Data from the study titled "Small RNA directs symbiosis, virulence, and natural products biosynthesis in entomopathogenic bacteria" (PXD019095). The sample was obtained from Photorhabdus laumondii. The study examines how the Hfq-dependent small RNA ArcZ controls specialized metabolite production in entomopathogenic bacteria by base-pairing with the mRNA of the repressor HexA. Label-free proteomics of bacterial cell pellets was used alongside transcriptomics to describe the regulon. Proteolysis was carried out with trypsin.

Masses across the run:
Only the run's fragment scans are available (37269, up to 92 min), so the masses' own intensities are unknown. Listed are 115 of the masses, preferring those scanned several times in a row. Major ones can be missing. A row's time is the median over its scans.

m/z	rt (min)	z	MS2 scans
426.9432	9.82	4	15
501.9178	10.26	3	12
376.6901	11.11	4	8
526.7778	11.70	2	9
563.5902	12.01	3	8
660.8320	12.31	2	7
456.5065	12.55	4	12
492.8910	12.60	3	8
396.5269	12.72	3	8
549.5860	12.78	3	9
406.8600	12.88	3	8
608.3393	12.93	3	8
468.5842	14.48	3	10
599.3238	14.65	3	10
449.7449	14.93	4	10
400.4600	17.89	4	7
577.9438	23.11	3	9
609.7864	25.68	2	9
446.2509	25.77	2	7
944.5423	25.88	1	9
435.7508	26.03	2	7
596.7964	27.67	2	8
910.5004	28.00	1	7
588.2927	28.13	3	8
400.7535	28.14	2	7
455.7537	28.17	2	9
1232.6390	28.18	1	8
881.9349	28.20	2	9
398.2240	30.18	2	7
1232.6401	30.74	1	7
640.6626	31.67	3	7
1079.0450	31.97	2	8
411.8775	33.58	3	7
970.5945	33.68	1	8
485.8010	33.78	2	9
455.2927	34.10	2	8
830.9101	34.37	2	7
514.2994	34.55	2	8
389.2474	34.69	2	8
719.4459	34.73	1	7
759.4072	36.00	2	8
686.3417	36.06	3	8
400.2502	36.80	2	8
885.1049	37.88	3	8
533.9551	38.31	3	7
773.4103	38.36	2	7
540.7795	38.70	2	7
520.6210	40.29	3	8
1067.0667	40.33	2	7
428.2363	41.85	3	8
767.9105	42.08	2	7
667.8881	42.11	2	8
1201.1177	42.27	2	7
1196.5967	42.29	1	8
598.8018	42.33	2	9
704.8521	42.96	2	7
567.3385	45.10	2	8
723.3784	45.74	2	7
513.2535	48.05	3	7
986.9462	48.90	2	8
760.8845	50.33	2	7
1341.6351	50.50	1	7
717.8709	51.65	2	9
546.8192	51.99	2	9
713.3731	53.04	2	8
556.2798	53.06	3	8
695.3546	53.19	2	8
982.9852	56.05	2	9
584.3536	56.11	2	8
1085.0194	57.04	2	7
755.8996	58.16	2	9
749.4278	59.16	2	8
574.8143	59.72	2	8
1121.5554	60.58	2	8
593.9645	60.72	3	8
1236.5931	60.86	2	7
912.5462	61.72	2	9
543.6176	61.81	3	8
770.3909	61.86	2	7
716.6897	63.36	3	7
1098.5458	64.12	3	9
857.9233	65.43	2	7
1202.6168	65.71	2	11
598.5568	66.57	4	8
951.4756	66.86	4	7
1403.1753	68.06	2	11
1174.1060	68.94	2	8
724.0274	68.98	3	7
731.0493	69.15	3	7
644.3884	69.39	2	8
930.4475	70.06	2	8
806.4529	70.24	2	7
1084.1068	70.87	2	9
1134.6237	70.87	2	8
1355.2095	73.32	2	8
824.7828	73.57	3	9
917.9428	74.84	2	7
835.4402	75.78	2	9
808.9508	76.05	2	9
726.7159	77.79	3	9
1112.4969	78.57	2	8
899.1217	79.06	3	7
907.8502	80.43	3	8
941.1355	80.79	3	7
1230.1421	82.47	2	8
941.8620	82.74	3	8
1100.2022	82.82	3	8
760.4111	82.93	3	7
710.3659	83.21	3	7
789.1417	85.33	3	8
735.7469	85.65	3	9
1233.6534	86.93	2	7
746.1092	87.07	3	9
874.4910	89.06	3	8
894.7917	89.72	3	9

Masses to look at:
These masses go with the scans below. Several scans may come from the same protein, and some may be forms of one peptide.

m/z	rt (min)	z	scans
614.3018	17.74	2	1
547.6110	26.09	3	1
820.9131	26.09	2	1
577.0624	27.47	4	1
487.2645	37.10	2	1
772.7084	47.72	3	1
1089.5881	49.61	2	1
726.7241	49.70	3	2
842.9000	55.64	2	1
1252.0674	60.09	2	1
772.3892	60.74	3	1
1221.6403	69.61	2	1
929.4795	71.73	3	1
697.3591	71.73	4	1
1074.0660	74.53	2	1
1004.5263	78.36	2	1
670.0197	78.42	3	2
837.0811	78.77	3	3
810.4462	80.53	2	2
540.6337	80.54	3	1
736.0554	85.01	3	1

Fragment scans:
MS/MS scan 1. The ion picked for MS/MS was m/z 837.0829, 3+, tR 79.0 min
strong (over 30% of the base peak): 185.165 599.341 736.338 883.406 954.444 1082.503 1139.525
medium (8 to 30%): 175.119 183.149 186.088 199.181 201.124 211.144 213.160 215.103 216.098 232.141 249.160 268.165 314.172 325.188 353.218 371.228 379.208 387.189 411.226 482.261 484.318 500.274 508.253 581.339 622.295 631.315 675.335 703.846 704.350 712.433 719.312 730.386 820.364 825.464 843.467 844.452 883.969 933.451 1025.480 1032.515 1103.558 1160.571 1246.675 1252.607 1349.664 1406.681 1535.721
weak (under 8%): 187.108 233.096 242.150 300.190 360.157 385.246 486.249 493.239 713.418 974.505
Fragment annotation: 1139.53 (y11), 883.41 (y7), 954.44 (y8), 1082.50 (y10), 736.34 (y6), 185.17 (a2), 599.34 (b6), 213.16 (b2), 1025.48 (y9), 183.15 (int(PL-CO)), 1406.68 (y14), 622.30 (y5), 379.21 (y3), 843.47 (b8), 712.43 (b7), 1160.57 (b11), 1349.66 (y13), 387.19 (int(SALD)), 1252.61 (y12), 232.14 (y2), 175.12 (y1), 675.34 (y13++), 1103.56 (b10), 268.17 (int(GPL)), 371.23 (b4), 353.22 (b4-H2O), 1535.72 (y15), 508.25 (y4), 704.35 (y14++ iso1), 703.85 (y14++), 484.32 (b5), 211.14 (int(PL)), 186.09 (int(GGA)), 825.46 (b8-H2O), 325.19 (int(GPLG)), 719.31 (y6-NH3), 974.51 (b9), 187.11 (int(VS)), 300.19 (b3), 360.16 (y6-NH3++)
Top candidate: IVSALDIMMEGPLGGAAFNNEFGR [near certain]
Source protein: Phosphoribosylformylglycinamidine synthase (purL, Q7N1Z4)

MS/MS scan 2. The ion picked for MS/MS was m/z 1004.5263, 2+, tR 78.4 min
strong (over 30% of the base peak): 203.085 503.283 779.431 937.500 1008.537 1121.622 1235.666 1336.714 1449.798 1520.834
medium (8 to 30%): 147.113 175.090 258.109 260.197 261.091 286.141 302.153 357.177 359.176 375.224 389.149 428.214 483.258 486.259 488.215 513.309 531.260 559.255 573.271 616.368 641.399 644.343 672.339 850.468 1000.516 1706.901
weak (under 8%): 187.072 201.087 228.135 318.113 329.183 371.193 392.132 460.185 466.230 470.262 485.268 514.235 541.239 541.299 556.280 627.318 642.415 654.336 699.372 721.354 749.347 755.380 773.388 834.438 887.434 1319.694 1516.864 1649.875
Fragment annotation: 1008.54 (y9), 1336.71 (y12), 203.09 (b2), 937.50 (y8), 1235.67 (y11), 1449.80 (y13), 503.28 (y4), 1121.62 (y10), 779.43 (y6), 1520.83 (y14), 616.37 (y5), 357.18 (int(IQD)), 559.26 (b6), 258.11 (int(GEA)), 850.47 (y7), 375.22 (y3), 175.09 (a2), 1706.90 (y16), 302.15 (b3), 260.20 (y2), 1000.52 (b10), 488.22 (b5), 672.34 (b7), 286.14 (int(VGE)), 486.26 (y4-NH3), 531.26 (a6), 359.18 (b4), 147.11 (y1), 644.34 (a7), 773.39 (b8), 887.43 (b9), 485.27 (y4-H2O), 329.18 (int(LTN)), 187.07 (int(GE)), 371.19 (int(GEAL)), 1319.69 (y12-NH3), 1649.88 (y15), 755.38 (b8-H2O), 228.14 (int(NI)), 201.09 (int(EA)), 470.26 (int(IQDL)), 541.24 (b6-H2O)
Top candidate: MAVGEALTNIASAYIQDLK [near certain]
Source protein: Phosphoribosylformylglycinamidine synthase (purL, Q7N1Z4)

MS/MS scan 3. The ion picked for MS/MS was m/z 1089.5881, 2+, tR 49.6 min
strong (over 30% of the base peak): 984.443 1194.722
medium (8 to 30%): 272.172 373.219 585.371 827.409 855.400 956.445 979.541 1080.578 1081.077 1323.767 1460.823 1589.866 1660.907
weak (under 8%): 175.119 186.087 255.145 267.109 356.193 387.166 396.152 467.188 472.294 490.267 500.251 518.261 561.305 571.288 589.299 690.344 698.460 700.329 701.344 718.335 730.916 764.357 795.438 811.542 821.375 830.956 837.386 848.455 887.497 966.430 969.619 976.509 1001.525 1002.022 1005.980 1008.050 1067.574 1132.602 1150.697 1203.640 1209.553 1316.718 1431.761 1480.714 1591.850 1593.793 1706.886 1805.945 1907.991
Fragment annotation: 1194.72 (y11), 984.44 (b9), 1460.82 (y13), 1323.77 (y12), 1081.08 (precursor-NH3++), 855.40 (b8), 373.22 (y3), 272.17 (y2), 979.54 (y18++), 1589.87 (y14), 1080.58 (precursor-H2O++), 1660.91 (y15), 585.37 (y5), 956.45 (a9), 827.41 (a8), 1805.95 (b17), 1008.05 (y19++), 830.96 (y15++), 966.43 (b9-H2O), 700.33 (b7-H2O), 500.25 (b5-H2O), 718.34 (b7), 969.62 (y9), 490.27 (a5), 730.92 (y13++), 175.12 (y1), 571.29 (b6-H2O), 267.11 (int(EH)), 698.46 (y6), 1706.89 (b16), 561.31 (a6), 467.19 (int(AEHE)), 589.30 (b6), 1593.79 (b15), 887.50 (y16++), 1209.55 (b11), 356.19 (y3-NH3), 387.17 (b4-H2O), 186.09 (int(QG)), 518.26 (b5), 837.39 (b8-H2O), 255.15 (y2-NH3), 811.54 (y7), 795.44 (y14++), 1480.71 (b14), 396.15 (int(EHE)), 690.34 (a7), 701.34 (b7-H2O iso1)
Top candidate: YGPSLAEHEPQGTLLLVTPR [near certain]
Source protein: Phosphoribosylformylglycinamidine synthase (purL, Q7N1Z4)

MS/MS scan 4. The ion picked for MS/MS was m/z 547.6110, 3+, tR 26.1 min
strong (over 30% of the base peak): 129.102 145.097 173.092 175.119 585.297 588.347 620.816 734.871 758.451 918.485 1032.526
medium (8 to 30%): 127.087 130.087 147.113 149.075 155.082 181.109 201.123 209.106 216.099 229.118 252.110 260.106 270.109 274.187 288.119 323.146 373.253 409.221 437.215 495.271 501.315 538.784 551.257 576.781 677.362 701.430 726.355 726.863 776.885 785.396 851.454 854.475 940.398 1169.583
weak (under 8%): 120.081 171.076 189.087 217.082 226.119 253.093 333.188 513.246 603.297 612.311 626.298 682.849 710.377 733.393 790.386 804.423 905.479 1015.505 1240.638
Fragment annotation: 588.35 (y5), 734.87 (y13++), 145.10 (a2), 1032.53 (y9), 585.30 (y10++), 620.82 (y11++), 173.09 (b2), 175.12 (y1), 918.49 (y8), 758.45 (y7), 501.32 (y4), 373.25 (y3), 785.40 (y14++), 201.12 (int(LS)), 270.11 (b3-H2O), 209.11 (int(AH)), 155.08 (b2-H2O), 677.36 (y12++), 940.40 (b9), 274.19 (y2), 288.12 (b3), 437.22 (int(DIAH)), 701.43 (y6), 216.10 (int(SQ)), 1169.58 (y10), 726.86 (y13-NH3++ iso1), 726.36 (y13-NH3++), 229.12 (int(DI)), 576.78 (y10-NH3++), 776.89 (y14-NH3++), 252.11 (int(HN)), 181.11 (int(AH-CO)), 323.15 (int(AHN)), 189.09 (int(TD-CO)), 1015.51 (y9-NH3), 217.08 (int(TD))
Top candidate: ATDIAHNC[+57.0215]GLSQVVR [near certain]
Source protein: Phosphoribosylformylglycinamidine synthase (purL, Q7N1Z4)

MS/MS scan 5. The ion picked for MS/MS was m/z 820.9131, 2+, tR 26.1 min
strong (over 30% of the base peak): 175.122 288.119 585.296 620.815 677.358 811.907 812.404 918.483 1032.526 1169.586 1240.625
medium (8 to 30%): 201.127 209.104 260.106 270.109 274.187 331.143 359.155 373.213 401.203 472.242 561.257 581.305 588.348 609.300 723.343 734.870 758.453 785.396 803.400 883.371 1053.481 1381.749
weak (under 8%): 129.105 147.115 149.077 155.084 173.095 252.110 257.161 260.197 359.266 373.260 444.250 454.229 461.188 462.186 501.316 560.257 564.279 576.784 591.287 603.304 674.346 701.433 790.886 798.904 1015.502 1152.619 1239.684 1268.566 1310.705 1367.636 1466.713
The same neutral mass as scan 4, at another charge and at about the same time. The peaks in common include scan 4's y8, y9, y10, y10++, y11++, y12++, y13++ and y14++.
Fragment annotation: 1032.53 (y9), 585.30 (y10++), 1169.59 (y10), 812.40 (precursor-NH3++), 1240.63 (y11), 288.12 (b3), 620.82 (y11++), 918.48 (y8), 175.12 (y1), 677.36 (y12++), 811.91 (precursor-H2O++), 609.30 (b6), 758.45 (y7), 270.11 (b3-H2O), 373.21 (a4), 734.87 (y13++), 274.19 (y2), 401.20 (b4), 581.31 (a6), 723.34 (b7), 588.35 (y5), 472.24 (b5), 331.14 (int(C[+57.0215]GL)), 209.10 (int(AH)), 785.40 (y14++), 1053.48 (b10), 201.13 (int(LS)), 883.37 (b8), 444.25 (a5), 252.11 (int(HN)), 462.19 (b9-NH3++), 576.78 (y10-NH3++), 373.26 (y3), 501.32 (y4), 1268.57 (b12), 1466.71 (b14), 1015.50 (y9-NH3), 1367.64 (b13), 454.23 (b5-H2O), 257.16 (y2-NH3), 701.43 (y6), 591.29 (b6-H2O), 155.08 (b2-H2O)
Top candidate: ATDIAHNC[+57.0215]GLSQVVR [near certain]
Source protein: Phosphoribosylformylglycinamidine synthase (purL, Q7N1Z4)

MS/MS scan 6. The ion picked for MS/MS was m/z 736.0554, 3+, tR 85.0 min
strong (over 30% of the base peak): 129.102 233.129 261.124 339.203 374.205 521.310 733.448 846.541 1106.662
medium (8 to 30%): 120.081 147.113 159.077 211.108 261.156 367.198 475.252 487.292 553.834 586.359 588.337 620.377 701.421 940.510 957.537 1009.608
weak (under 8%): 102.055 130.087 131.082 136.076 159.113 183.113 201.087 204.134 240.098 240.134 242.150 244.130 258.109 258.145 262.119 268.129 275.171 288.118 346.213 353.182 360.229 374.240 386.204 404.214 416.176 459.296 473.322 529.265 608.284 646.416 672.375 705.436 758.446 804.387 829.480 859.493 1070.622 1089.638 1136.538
Fragment annotation: 129.10 (y1-H2O), 475.25 (y4), 120.08 (Imm-F), 957.54 (y8), 588.34 (y5), 147.11 (y1), 701.42 (y6), 940.51 (y8-NH3), 159.08 (b2), 258.15 (y2-NH3), 829.48 (y7), 275.17 (y2), 386.20 (y3-H2O), 131.08 (a2), 416.18 (b4), 102.06 (Imm-E), 529.27 (b5), 130.09 (y1-NH3), 404.21 (y3), 288.12 (b3), 1136.54 (b11), 1070.62 (y9), 804.39 (b8)
Top candidate: SAEQLAGFFNAIQQLIAEQK [near certain]
Source protein: Phosphoribosylformylglycinamidine synthase (purL, Q7N1Z4)

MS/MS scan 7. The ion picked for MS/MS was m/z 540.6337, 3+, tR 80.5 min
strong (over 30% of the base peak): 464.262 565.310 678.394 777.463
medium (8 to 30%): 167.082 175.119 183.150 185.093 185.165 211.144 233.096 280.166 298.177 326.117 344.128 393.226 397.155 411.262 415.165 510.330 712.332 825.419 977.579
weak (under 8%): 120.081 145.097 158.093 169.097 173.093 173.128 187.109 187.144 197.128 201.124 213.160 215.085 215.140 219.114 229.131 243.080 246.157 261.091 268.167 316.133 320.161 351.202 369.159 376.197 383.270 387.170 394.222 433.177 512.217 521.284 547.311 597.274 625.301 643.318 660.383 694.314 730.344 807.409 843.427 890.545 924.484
Fragment annotation: 565.31 (y5), 678.39 (y6), 464.26 (y4), 777.46 (y7), 280.17 (int(PLS-H2O)), 344.13 (b3-H2O), 175.12 (y1), 393.23 (y3), 183.15 (int(PL-CO)), 712.33 (b7-H2O), 415.17 (b4-H2O), 298.18 (int(PLS)), 233.10 (a2), 977.58 (y9), 185.17 (int(LV-CO)), 211.14 (int(PL)), 825.42 (b8-H2O), 411.26 (int(PLSL)), 510.33 (int(PLSLV)), 730.34 (b7), 433.18 (b4), 890.55 (y8), 625.30 (b6-H2O), 173.09 (int(TA)), 213.16 (int(LV)), 261.09 (b2), 243.08 (b2-H2O), 120.08 (Imm-F), 229.13 (y2-NH3), 843.43 (b8), 246.16 (y2), 376.20 (y3-NH3), 145.10 (int(TA-CO)), 187.14 (int(IT-CO)), 215.14 (int(IT)), 512.22 (b5-H2O), 201.12 (int(LS)), 924.48 (b9-H2O), 158.09 (y1-NH3), 320.16 (int(TAF)), 643.32 (b6), 219.11 (int(AF)), 660.38 (y6-H2O), 173.13 (int(LS-CO)), 197.13 (int(IT-H2O)), 169.10 (int(AP))
Top candidate: EMTAPLSLVITAFAR [near certain]
Source protein: Phosphoribosylformylglycinamidine synthase (purL, Q7N1Z4)

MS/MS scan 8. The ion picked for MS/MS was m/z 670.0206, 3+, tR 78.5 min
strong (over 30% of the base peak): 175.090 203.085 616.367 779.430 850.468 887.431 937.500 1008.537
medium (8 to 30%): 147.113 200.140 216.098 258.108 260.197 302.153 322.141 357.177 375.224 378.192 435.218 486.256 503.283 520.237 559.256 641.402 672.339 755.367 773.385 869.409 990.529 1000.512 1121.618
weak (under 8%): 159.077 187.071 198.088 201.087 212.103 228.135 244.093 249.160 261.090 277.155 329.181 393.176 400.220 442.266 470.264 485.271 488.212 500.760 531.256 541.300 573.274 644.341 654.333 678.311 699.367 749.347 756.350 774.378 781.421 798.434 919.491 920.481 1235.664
The same neutral mass as scan 2, at another charge and at about the same time. Shared peaks include scan 2's y4, y5, y6, y7, y8, y9, y10 and y11.
Fragment annotation: 937.50 (y8), 1008.54 (y9), 779.43 (y6), 203.09 (b2), 616.37 (y5), 175.09 (a2), 887.43 (b9), 850.47 (y7), 503.28 (y4), 559.26 (b6), 672.34 (b7), 357.18 (int(IQD)), 260.20 (y2), 375.22 (y3), 216.10 (int(TN)), 147.11 (y1), 486.26 (y4-NH3), 435.22 (int(SAYI)), 322.14 (int(SAY)), 302.15 (b3), 258.11 (int(GEA)), 990.53 (y9-H2O), 1121.62 (y10), 773.39 (b8), 520.24 (int(YIQD)), 200.14 (int(NI-CO)), 1000.51 (b10), 329.18 (int(LTN)), 485.27 (y4-H2O), 228.14 (int(NI)), 159.08 (int(AS)), 198.09 (int(TN-H2O)), 244.09 (int(QD)), 1235.66 (y11), 249.16 (int(YI-CO)), 470.26 (int(IQDL)), 531.26 (a6), 774.38 (b8 iso1), 393.18 (int(ASAY)), 400.22 (int(ALTN)), 654.33 (b7-H2O), 442.27 (int(LTNI)), 919.49 (y8-H2O), 277.16 (int(YI)), 201.09 (int(EA)), 644.34 (a7), 187.07 (int(GE)), 920.48 (y8-NH3)
Top candidate: MAVGEALTNIASAYIQDLK [near certain]
Source protein: Phosphoribosylformylglycinamidine synthase (purL, Q7N1Z4)

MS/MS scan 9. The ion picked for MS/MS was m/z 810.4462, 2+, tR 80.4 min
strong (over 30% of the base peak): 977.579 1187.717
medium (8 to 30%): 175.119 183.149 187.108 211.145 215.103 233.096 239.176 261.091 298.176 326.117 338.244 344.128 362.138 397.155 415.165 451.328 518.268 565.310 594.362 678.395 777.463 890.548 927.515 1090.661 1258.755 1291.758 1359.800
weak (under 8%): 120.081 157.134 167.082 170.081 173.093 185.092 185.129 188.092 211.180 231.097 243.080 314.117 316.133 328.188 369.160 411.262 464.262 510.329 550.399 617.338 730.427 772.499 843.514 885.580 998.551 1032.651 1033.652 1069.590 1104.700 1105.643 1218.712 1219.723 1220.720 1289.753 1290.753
Same neutral mass as scan 7, in a different charge state and at about the same time. The peaks in common include that scan's b2, y1, y4, y5, y6, y7, y8 and y9.
Fragment annotation: 1187.72 (y11), 977.58 (y9), 344.13 (b3-H2O), 777.46 (y7), 678.40 (y6), 415.17 (b4-H2O), 233.10 (a2), 890.55 (y8), 362.14 (b3), 261.09 (b2), 565.31 (y5), 183.15 (int(PL-CO)), 594.36 (y11++), 175.12 (y1), 1090.66 (y10), 1359.80 (y13), 211.15 (int(PL)), 1258.76 (y12), 298.18 (int(PLS)), 243.08 (b2-H2O), 120.08 (Imm-F), 411.26 (int(PLSL)), 173.09 (int(TA)), 464.26 (y4), 510.33 (int(PLSLV))
Top candidate: EMTAPLSLVITAFAR [near certain]
Source protein: Phosphoribosylformylglycinamidine synthase (purL, Q7N1Z4)

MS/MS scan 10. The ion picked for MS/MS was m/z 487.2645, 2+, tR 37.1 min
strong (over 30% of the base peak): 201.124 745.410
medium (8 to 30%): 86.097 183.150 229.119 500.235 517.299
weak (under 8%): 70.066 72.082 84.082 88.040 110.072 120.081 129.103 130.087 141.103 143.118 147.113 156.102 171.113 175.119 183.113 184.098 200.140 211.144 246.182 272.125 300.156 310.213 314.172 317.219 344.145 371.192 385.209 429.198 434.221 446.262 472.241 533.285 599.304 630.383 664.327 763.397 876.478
Fragment annotation: 201.12 (a2), 745.41 (y7), 86.10 (Imm-L/I), 229.12 (b2), 517.30 (y5), 344.15 (b3), 630.38 (y6), 147.11 (y1), 317.22 (y3), 272.13 (int(AEA)), 429.20 (int(DLAE)), 246.18 (y2), 88.04 (a1), 72.08 (Imm-V), 446.26 (y4), 143.12 (int(AV-CO)), 300.16 (int(DLA)), 129.10 (y1-H2O), 130.09 (y1-NH3), 171.11 (int(AV)), 84.08 (Imm-K-NH3), 385.21 (int(LAEA)), 371.19 (int(AEAV)), 314.17 (int(LAE))
Top candidate: DIDLAEAVK [near certain]
Source protein: Phosphoribosylformylglycinamidine synthase (purL, Q7N1Z4)

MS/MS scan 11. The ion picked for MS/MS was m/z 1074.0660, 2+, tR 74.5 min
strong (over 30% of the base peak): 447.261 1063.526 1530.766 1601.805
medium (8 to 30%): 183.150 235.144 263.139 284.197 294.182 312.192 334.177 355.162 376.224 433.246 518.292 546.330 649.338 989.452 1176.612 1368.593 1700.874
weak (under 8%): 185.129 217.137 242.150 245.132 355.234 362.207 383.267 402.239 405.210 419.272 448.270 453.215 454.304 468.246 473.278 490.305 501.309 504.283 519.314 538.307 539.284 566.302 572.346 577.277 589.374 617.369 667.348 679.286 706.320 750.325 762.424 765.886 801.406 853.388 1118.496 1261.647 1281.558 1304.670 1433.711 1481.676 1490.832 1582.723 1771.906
Fragment annotation: 1530.77 (y12), 1601.81 (y13), 1063.53 (y8), 447.26 (b4), 263.14 (b2), 376.22 (b3), 284.20 (int(VLA)), 235.14 (a2), 546.33 (b5), 355.16 (int(PEQ)), 1700.87 (y14), 1176.61 (y9), 765.89 (y12++), 419.27 (a4), 448.27 (b4 iso1), 355.23 (int(LAVA)), 617.37 (b6), 1304.67 (y10), 468.25 (int(PEQL)), 801.41 (y13++), 185.13 (int(LA)), 577.28 (y4), 383.27 (int(VLAV)), 242.15 (int(QL)), 1771.91 (y15), 1433.71 (y11), 853.39 (y6), 706.32 (y5), 245.13 (b2-H2O), 589.37 (a6)
Top candidate: YVLAVAPEQLPLFEEIC[+57.0215]R [near certain]
Source protein: Phosphoribosylformylglycinamidine synthase (purL, Q7N1Z4)

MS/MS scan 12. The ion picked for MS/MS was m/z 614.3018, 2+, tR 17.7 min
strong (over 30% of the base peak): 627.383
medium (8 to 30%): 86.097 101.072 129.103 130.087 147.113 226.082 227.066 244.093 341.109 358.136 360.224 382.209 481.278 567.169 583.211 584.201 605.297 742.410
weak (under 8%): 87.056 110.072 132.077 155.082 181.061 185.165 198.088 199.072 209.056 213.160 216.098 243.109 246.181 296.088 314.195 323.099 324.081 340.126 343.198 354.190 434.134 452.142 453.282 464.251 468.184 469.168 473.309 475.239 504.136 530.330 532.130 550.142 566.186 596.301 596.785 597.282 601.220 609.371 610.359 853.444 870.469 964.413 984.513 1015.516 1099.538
Fragment annotation: 627.38 (y6), 605.30 (precursor-H2O++), 583.21 (b5-H2O), 147.11 (y1), 341.11 (b3-NH3), 358.14 (b3), 101.07 (a1), 742.41 (y7), 360.22 (y3), 244.09 (b2), 227.07 (b2-NH3), 129.10 (y1-H2O), 481.28 (int(PGLNV)), 226.08 (b2-H2O), 382.21 (int(PGLN)), 584.20 (b5-NH3), 86.10 (Imm-L/I), 130.09 (y1-NH3), 530.33 (y5), 246.18 (y2), 984.51 (y9), 469.17 (b4-NH3), 853.44 (y8-NH3), 87.06 (Imm-N), 216.10 (a2), 340.13 (b3-H2O), 243.11 (int(NQ)), 964.41 (b9-H2O), 468.18 (b4-H2O), 343.20 (y3-NH3), 610.36 (y6-NH3), 155.08 (int(PG)), 1099.54 (y10), 314.20 (y6++), 473.31 (y4), 870.47 (y8), 601.22 (b5)
Top candidate: QDNQDPGLNVK [near certain]
Source protein: Phosphoribosylformylglycinamidine synthase (purL, Q7N1Z4)

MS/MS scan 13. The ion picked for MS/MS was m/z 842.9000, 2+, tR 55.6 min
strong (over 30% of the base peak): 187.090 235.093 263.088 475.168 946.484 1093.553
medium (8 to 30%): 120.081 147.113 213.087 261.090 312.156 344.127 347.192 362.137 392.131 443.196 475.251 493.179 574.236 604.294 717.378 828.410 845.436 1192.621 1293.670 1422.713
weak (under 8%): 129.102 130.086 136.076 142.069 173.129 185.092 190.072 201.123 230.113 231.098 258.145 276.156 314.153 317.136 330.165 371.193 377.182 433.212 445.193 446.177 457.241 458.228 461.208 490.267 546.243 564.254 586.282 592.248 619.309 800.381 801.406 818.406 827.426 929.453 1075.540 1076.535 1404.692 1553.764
Fragment annotation: 1093.55 (y9), 235.09 (a2), 946.48 (y8), 263.09 (b2), 475.17 (b4-H2O), 1192.62 (y10), 1293.67 (y11), 392.13 (b3), 717.38 (y6), 604.29 (y5), 1422.71 (y12), 475.25 (y4), 845.44 (y7), 493.18 (b4), 344.13 (int(MET-H2O)), 574.24 (b5-H2O), 261.09 (int(ME)), 347.19 (y3), 362.14 (int(MET)), 120.08 (Imm-F), 147.11 (y1), 213.09 (int(ET-H2O)), 828.41 (y7-NH3), 1076.54 (y9-NH3), 564.25 (a5), 1075.54 (y9-H2O), 461.21 (int(METV)), 458.23 (y4-NH3), 231.10 (int(ET)), 592.25 (b5), 276.16 (y2), 330.17 (y3-NH3), 201.12 (int(TV)), 129.10 (y1-H2O), 258.15 (y2-H2O), 173.13 (int(TV-CO)), 457.24 (y4-H2O), 1404.69 (y12-H2O), 377.18 (int(FTQ)), 130.09 (y1-NH3), 371.19 (int(QLE)), 827.43 (y7-H2O), 490.27 (int(FTQL)), 929.45 (y8-NH3), 586.28 (y5-H2O), 1553.76 (y13), 230.11 (int(TQ))
Top candidate: MMETVFTQLEQAEK [near certain]
Source protein: Phosphoribosylformylglycinamidine synthase (purL, Q7N1Z4)

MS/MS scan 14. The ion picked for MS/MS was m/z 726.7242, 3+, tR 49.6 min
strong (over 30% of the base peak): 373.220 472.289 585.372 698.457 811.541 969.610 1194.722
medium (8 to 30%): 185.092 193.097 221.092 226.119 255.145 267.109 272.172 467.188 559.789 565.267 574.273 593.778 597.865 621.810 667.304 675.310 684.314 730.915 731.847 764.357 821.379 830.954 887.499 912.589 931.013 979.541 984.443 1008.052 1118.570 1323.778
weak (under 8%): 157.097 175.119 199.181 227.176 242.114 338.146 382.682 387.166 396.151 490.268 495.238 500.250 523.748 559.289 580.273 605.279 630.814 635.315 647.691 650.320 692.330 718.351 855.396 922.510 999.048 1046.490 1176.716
The same neutral mass as scan 3, at another charge and at about the same time. Shared peaks include scan 3's y7, y9, y11, y13++, y15++, y16++, y18++ and y19++.
Fragment annotation: 585.37 (y5), 698.46 (y6), 472.29 (y4), 1194.72 (y11), 969.61 (y9), 373.22 (y3), 811.54 (y7), 675.31 (b13-H2O++), 1008.05 (y19++), 984.44 (b9), 597.87 (y11++), 931.01 (y17++), 221.09 (b2), 979.54 (y18++), 467.19 (int(AEHE)), 272.17 (y2), 226.12 (int(PQ)), 830.95 (y15++), 267.11 (int(EH)), 912.59 (y8), 887.50 (y16++), 684.31 (b13++), 255.15 (y2-NH3), 730.92 (y13++), 193.10 (a2), 731.85 (b14-H2O++), 185.09 (int(PS)), 199.18 (int(LL-CO)), 227.18 (int(LL)), 175.12 (y1), 338.15 (int(AEH)), 157.10 (int(PS-CO)), 387.17 (b4-H2O), 605.28 (b11++), 635.32 (int(PSLAEH)), 999.05 (y19-H2O++), 500.25 (b5-H2O), 396.15 (int(EHE)), 855.40 (b8), 242.11 (int(GPS)), 1176.72 (y11-H2O)
Top candidate: YGPSLAEHEPQGTLLLVTPR [near certain]
Source protein: Phosphoribosylformylglycinamidine synthase (purL, Q7N1Z4)

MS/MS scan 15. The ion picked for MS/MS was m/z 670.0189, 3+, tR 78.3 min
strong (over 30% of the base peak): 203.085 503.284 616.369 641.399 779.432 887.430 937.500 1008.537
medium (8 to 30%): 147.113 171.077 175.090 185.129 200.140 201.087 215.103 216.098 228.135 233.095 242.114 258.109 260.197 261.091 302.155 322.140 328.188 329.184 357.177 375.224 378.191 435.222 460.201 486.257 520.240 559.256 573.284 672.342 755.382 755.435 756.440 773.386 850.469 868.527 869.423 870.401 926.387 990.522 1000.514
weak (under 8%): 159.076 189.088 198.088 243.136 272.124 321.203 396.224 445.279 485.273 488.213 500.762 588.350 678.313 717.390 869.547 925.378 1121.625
The same neutral mass as scan 2, at another charge and at about the same time. The peaks in common include that scan's y3, y4, y5, y6, y7, y8, y9 and y10.
Fragment annotation: 937.50 (y8), 1008.54 (y9), 779.43 (y6), 203.09 (b2), 616.37 (y5), 887.43 (b9), 503.28 (y4), 850.47 (y7), 175.09 (a2), 672.34 (b7), 559.26 (b6), 357.18 (int(IQD)), 869.42 (b9-H2O), 375.22 (y3), 260.20 (y2), 435.22 (int(SAYI)), 201.09 (int(EA)), 216.10 (int(TN)), 147.11 (y1), 755.38 (b8-H2O), 322.14 (int(SAY)), 258.11 (int(GEA)), 870.40 (b9-NH3), 773.39 (b8), 1000.51 (b10), 486.26 (y4-NH3), 520.24 (int(YIQD)), 302.16 (b3), 990.52 (y9-H2O), 228.14 (int(NI)), 329.18 (int(LTN)), 200.14 (int(NI-CO)), 185.13 (int(AL)), 198.09 (int(TN-H2O)), 485.27 (y4-H2O), 159.08 (int(AS)), 488.21 (b5), 1121.63 (y10)
Top candidate: MAVGEALTNIASAYIQDLK [near certain]
Source protein: Phosphoribosylformylglycinamidine synthase (purL, Q7N1Z4)

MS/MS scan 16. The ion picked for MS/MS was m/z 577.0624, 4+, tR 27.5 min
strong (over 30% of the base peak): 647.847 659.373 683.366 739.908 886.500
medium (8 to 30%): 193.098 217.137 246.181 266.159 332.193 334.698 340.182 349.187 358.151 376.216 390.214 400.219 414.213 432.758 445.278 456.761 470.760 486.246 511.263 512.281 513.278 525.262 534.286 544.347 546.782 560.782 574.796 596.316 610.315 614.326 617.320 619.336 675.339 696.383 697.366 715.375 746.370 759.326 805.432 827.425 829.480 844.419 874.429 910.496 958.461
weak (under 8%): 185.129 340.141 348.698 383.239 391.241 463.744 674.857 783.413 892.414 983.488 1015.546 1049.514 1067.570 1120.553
Fragment annotation: 683.37 (y13++), 647.85 (y12++), 739.91 (y14++), 414.21 (b7++), 193.10 (a2), 827.43 (b7), 619.34 (y11++), 358.15 (b3), 246.18 (y2), 696.38 (b6), 534.29 (y9++), 486.25 (b4), 470.76 (b8++), 512.28 (y4), 805.43 (y15++), 910.50 (y17++), 340.18 (b6-NH3++), 266.16 (int(HK)), 783.41 (y6), 674.86 (y13-NH3++), 348.70 (b6++), 383.24 (y3), 340.14 (b3-H2O), 1067.57 (y9), 185.13 (int(LA))
Top candidate: GYHKPIMLAGGIGNIRDEHVK [near certain]
Source protein: Phosphoribosylformylglycinamidine synthase (purL, Q7N1Z4)

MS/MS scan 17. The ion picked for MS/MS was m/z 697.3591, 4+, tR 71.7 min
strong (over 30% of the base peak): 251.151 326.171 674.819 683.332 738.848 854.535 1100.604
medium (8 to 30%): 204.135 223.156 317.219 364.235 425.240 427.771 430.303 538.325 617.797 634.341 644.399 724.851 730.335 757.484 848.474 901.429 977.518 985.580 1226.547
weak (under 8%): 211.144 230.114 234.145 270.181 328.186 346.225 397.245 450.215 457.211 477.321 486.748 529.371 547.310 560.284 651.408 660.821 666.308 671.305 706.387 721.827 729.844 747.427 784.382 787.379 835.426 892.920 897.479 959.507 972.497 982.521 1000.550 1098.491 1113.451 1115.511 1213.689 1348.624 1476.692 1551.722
Fragment annotation: 738.85 (b12++), 854.54 (y8), 326.17 (int(PID)), 1100.60 (y10), 674.82 (b11++), 251.15 (b2), 427.77 (y8++), 730.34 (b12-NH3++), 901.43 (b15++), 617.80 (b10++), 223.16 (a2), 644.40 (y6), 757.48 (y7), 985.58 (y9), 425.24 (int(PLDV)), 430.30 (y4), 364.24 (b3), 538.33 (int(PLDVL)), 317.22 (y3), 204.14 (y2), 211.14 (int(PI)), 477.32 (b4), 529.37 (y5), 706.39 (b6), 892.92 (b15-NH3++), 346.23 (b3-H2O), 651.41 (int(PLDVLL)), 1476.69 (b12), 486.75 (b8++), 972.50 (b8), 328.19 (int(LDV)), 835.43 (b7), 729.84 (b12-H2O++), 450.22 (b11+++), 560.28 (b9++), 457.21 (int(PIDM)), 1213.69 (y11), 666.31 (b11-NH3++), 787.38 (b13++), 1348.62 (b11)
Top candidate: HLLLNDEHFDNQPIDMPLDVLLGK [near certain]
Source protein: Phosphoribosylformylglycinamidine synthase (purL, Q7N1Z4)
Another precursor seems to contribute: IGVVSVTGADTLETLSAELSK, charge 3, m/z 697.38; its peaks: 234.15 (y2), 270.18 (b3), 547.31 (y5), 634.34 (y6), 747.43 (y7), 848.47 (y8), 977.52 (y9)

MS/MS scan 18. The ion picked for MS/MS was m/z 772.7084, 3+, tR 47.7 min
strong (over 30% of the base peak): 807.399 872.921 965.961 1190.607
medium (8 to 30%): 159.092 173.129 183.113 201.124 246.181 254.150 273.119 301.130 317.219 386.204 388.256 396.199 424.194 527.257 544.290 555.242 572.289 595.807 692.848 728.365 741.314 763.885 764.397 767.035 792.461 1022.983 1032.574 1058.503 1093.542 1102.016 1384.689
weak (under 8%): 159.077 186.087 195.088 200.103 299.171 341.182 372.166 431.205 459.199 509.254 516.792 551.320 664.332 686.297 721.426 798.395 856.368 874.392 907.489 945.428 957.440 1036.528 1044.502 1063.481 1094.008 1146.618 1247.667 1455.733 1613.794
Fragment annotation: 1190.61 (y12), 872.92 (y18++), 807.40 (y17++), 965.96 (y19++), 201.12 (b2), 183.11 (b2-H2O), 159.09 (Imm-W), 173.13 (a2), 764.40 (y16++ iso1), 254.15 (b3-H2O), 595.81 (y12++), 763.89 (y16++), 1022.98 (y20++), 1058.50 (y21++), 728.37 (y15++), 1102.02 (y22++), 246.18 (y2), 386.20 (b4), 792.46 (y8), 317.22 (y3), 572.29 (b5), 388.26 (y4), 692.85 (y14++), 767.04 (precursor-NH3+++), 273.12 (int(SAN)), 544.29 (a5), 1384.69 (y14), 301.13 (int(NW)), 372.17 (int(ANW)), 664.33 (y13++), 186.09 (int(AN)), 459.20 (int(SANW)), 551.32 (y5), 907.49 (y9), 195.09 (int(GH)), 874.39 (b18-H2O++), 159.08 (int(SA)), 721.43 (y7), 957.44 (y19-NH3++), 200.10 (int(AAG)), 1455.73 (y15), 798.40 (y17-H2O++), 1036.53 (y10), 1613.79 (y17), 686.30 (b6-NH3)
Top candidate: LSANWMSAAGHPGEDAGLYAAVK [near certain]
Source protein: Phosphoribosylformylglycinamidine synthase (purL, Q7N1Z4)

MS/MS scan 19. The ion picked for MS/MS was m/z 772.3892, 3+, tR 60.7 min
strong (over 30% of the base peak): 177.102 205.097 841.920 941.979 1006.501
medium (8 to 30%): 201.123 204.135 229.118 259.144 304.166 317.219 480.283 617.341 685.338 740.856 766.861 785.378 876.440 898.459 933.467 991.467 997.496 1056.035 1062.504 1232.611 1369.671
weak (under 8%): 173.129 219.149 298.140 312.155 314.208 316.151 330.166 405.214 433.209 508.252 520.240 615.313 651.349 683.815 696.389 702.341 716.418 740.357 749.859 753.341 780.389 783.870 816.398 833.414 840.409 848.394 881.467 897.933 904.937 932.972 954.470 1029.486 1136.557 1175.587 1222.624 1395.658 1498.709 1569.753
Fragment annotation: 177.10 (a2), 205.10 (b2), 1006.50 (y18++), 941.98 (y17++), 841.92 (y15++), 304.17 (b3), 1056.04 (y19++), 1232.61 (y11), 785.38 (y14++), 229.12 (int(VE)), 480.28 (y4), 201.12 (int(SI)), 898.46 (y16++), 685.34 (y12++), 997.50 (y18-H2O++), 1062.50 (y9), 617.34 (y5), 317.22 (y3), 1369.67 (y12), 876.44 (y7), 204.14 (y2), 991.47 (y8), 933.47 (y17-NH3++), 740.86 (y13-H2O++), 1175.59 (y10), 749.86 (y13++), 1569.75 (y14), 316.15 (int(VES)), 1498.71 (y13), 312.16 (int(ESI-H2O)), 433.21 (b4), 932.97 (y17-H2O++), 173.13 (int(SI-CO)), 298.14 (int(VES-H2O)), 330.17 (int(ESI)), 405.21 (a4), 833.41 (y15-NH3++), 520.24 (b5), 615.31 (b6-H2O), 314.21 (int(SIL))
Top candidate: GFVESILAEHGLADC[+57.0215]VHYLGK [near certain]
Source protein: Phosphoribosylformylglycinamidine synthase (purL, Q7N1Z4)

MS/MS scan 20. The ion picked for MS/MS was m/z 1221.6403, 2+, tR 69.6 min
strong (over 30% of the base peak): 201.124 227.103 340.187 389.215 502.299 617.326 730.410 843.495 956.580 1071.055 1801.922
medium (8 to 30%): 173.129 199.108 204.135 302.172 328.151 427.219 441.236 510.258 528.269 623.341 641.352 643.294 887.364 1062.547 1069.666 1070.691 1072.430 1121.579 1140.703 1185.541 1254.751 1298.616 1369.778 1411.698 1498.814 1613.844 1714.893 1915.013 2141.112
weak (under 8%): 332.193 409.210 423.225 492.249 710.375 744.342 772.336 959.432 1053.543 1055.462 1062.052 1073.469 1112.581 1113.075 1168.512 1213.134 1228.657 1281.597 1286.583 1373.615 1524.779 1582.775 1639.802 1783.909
Fragment annotation: 617.33 (y6), 843.50 (y8), 730.41 (y7), 1071.06 (y20++), 389.22 (y4), 956.58 (y9), 1801.92 (y17), 502.30 (y5), 227.10 (int(PE)), 201.12 (b2), 340.19 (int(PEL)), 1714.89 (y16), 1069.67 (y10), 173.13 (a2), 302.17 (b3), 1613.84 (y15), 528.27 (b5), 328.15 (int(TPE)), 1498.81 (y14), 1254.75 (y12), 204.14 (y2), 1369.78 (y13), 1121.58 (y21++), 643.29 (int(PELSTD)), 623.34 (b6-H2O), 1062.55 (y20-NH3++), 199.11 (int(TP)), 2141.11 (y20), 510.26 (b5-H2O), 1915.01 (y18), 441.24 (int(TPEL)), 1140.70 (y11), 641.35 (b6), 427.22 (int(VTPE)), 332.19 (y3), 1062.05 (y20-H2O++), 1113.08 (y21-NH3++), 710.38 (b7-H2O), 1213.13 (precursor-NH3++), 1373.62 (b13), 1112.58 (y21-H2O++), 1783.91 (y17-H2O)
Top candidate: TVTPELSTDEDNALLLIDLGQGK [near certain]
Source protein: Phosphoribosylformylglycinamidine synthase (purL, Q7N1Z4)

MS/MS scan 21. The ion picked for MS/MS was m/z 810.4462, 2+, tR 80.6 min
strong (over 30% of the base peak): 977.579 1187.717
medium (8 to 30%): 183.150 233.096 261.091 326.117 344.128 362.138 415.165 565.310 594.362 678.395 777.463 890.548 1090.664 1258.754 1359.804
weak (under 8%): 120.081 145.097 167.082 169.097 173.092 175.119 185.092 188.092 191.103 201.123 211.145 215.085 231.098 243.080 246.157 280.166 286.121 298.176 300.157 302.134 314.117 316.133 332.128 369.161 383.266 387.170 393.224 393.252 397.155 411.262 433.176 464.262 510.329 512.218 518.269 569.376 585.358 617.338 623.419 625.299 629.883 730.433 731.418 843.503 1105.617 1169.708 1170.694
The same precursor as scan 9 and at about the same time. The peaks in common include scan 9's y7, y8, y9, y10, y11, y11++, y12 and y13.
Fragment annotation: 1187.72 (y11), 977.58 (y9), 344.13 (b3-H2O), 777.46 (y7), 678.40 (y6), 233.10 (a2), 890.55 (y8), 415.17 (b4-H2O), 594.36 (y11++), 362.14 (b3), 261.09 (b2), 565.31 (y5), 183.15 (int(PL-CO)), 1258.75 (y12), 1359.80 (y13), 1090.66 (y10), 211.15 (int(PL)), 243.08 (b2-H2O), 298.18 (int(PLS)), 175.12 (y1), 510.33 (int(PLSLV)), 464.26 (y4), 173.09 (int(TA)), 411.26 (int(PLSL)), 280.17 (int(PLS-H2O)), 433.18 (b4), 585.36 (y11-H2O++), 145.10 (int(TA-CO)), 393.22 (y3), 512.22 (b5-H2O), 1170.69 (y11-NH3), 246.16 (y2), 120.08 (Imm-F), 625.30 (b6-H2O), 623.42 (int(PLSLVI)), 629.88 (y12++), 1169.71 (y11-H2O), 169.10 (int(AP)), 201.12 (int(LS))
Top candidate: EMTAPLSLVITAFAR [near certain]
Source protein: Phosphoribosylformylglycinamidine synthase (purL, Q7N1Z4)

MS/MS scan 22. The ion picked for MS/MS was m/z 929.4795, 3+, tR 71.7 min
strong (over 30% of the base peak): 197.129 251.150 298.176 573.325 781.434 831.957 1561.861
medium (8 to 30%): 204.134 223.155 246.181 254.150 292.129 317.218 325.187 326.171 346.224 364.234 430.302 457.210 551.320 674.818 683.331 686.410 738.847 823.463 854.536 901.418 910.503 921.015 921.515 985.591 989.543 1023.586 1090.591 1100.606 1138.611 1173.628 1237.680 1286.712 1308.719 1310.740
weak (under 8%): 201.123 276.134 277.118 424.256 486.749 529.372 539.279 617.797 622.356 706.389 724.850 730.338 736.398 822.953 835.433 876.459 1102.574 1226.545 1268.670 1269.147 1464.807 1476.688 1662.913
The same neutral mass as scan 17, in a different charge state and at about the same time. Shared peaks include that scan's b12, b12++, y2, y3, y4, y5, y8 and y10.
Fragment annotation: 251.15 (b2), 223.16 (a2), 1310.74 (y12), 738.85 (b12++), 854.54 (y8), 326.17 (int(PID)), 1100.61 (y10), 204.13 (y2), 674.82 (b11++), 317.22 (y3), 346.22 (b3-H2O), 457.21 (int(PIDM)), 364.23 (b3), 430.30 (y4), 835.43 (b7), 1476.69 (b12), 486.75 (b8++), 617.80 (b10++), 529.37 (y5), 730.34 (b12-NH3++), 706.39 (b6)
Top candidate: HLLLNDEHFDNQPIDMPLDVLLGK [near certain]
Source protein: Phosphoribosylformylglycinamidine synthase (purL, Q7N1Z4)

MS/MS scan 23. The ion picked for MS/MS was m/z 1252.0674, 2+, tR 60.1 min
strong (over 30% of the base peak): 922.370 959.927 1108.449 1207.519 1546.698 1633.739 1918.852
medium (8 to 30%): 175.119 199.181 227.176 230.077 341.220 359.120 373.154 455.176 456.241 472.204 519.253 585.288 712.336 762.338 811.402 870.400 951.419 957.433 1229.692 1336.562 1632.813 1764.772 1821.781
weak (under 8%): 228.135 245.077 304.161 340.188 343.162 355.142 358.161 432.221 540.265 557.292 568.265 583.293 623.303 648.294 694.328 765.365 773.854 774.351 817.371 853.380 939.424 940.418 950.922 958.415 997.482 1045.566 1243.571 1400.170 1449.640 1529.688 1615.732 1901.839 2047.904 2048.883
Fragment annotation: 1546.70 (y12), 1918.85 (y16), 1108.45 (y8), 959.93 (y16++), 1633.74 (y13), 922.37 (y7), 1207.52 (y9), 472.20 (int(LNDE)), 1336.56 (y10), 359.12 (int(NDE)), 519.25 (y4), 762.34 (y6), 227.18 (b2), 456.24 (b4), 585.29 (b5), 175.12 (y1), 957.43 (b9), 373.15 (int(PGMS)), 1821.78 (y15), 199.18 (a2), 230.08 (int(ND)), 870.40 (b8), 951.42 (y16-NH3++), 1764.77 (y14), 341.22 (b3), 648.29 (y5), 940.42 (b9-NH3), 774.35 (y12++ iso1), 557.29 (a5), 950.92 (y16-H2O++), 343.16 (int(LND)), 583.29 (int(PGMSPL)), 304.16 (y2), 773.85 (y12++), 1449.64 (y11), 432.22 (y3), 939.42 (b9-H2O), 245.08 (int(DE)), 228.14 (int(LN)), 853.38 (b8-NH3), 2048.88 (y17 iso1), 340.19 (int(PLE)), 1615.73 (y13-H2O), 568.27 (b5-NH3), 2047.90 (y17), 817.37 (y13++)
Top candidate: ILNDEPGMSPLEVWC[+57.0215]NESQER [near certain]
Source protein: Phosphoribosylformylglycinamidine synthase (purL, Q7N1Z4)

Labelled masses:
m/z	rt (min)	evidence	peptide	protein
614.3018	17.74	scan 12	QDNQDPGLNVK	purL
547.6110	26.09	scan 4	ATDIAHNC[+57.0215]GLSQVVR	purL
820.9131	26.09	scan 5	ATDIAHNC[+57.0215]GLSQVVR	purL
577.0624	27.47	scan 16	GYHKPIMLAGGIGNIRDEHVK	purL
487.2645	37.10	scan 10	DIDLAEAVK	purL
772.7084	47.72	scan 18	LSANWMSAAGHPGEDAGLYAAVK	purL
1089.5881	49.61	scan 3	YGPSLAEHEPQGTLLLVTPR	purL
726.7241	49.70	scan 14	YGPSLAEHEPQGTLLLVTPR	purL
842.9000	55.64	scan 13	MMETVFTQLEQAEK	purL
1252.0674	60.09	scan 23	ILNDEPGMSPLEVWC[+57.0215]NESQER	purL
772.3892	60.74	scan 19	GFVESILAEHGLADC[+57.0215]VHYLGK	purL
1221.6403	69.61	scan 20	TVTPELSTDEDNALLLIDLGQGK	purL
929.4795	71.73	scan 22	HLLLNDEHFDNQPIDMPLDVLLGK	purL
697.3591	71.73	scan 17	HLLLNDEHFDNQPIDMPLDVLLGK	purL
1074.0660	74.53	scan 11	YVLAVAPEQLPLFEEIC[+57.0215]R	purL
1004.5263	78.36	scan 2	MAVGEALTNIASAYIQDLK	purL
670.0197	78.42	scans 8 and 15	MAVGEALTNIASAYIQDLK	purL
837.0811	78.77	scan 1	IVSALDIMMEGPLGGAAFNNEFGR	purL
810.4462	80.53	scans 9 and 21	EMTAPLSLVITAFAR	purL
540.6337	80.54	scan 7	EMTAPLSLVITAFAR	purL
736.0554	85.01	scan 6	SAEQLAGFFNAIQQLIAEQK	purL

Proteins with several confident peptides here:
- Scans 1, 2, 3, 4, 5, 6, 7, 8, 9, 10, 11, 12, 13, 14, 15, 16, 17, 18, 19, 20, 21, 22 and 23: 16 peptides of Phosphoribosylformylglycinamidine synthase (purL, Q7N1Z4). These scans cover residues 60-79, 90-104, 134-147, 358-381, 405-425, 529-567, 584-607, 629-637, 713-731, 735-757, 792-806, 813-835, 859-878, 937-957 and 1010-1020 of its 1295 residues.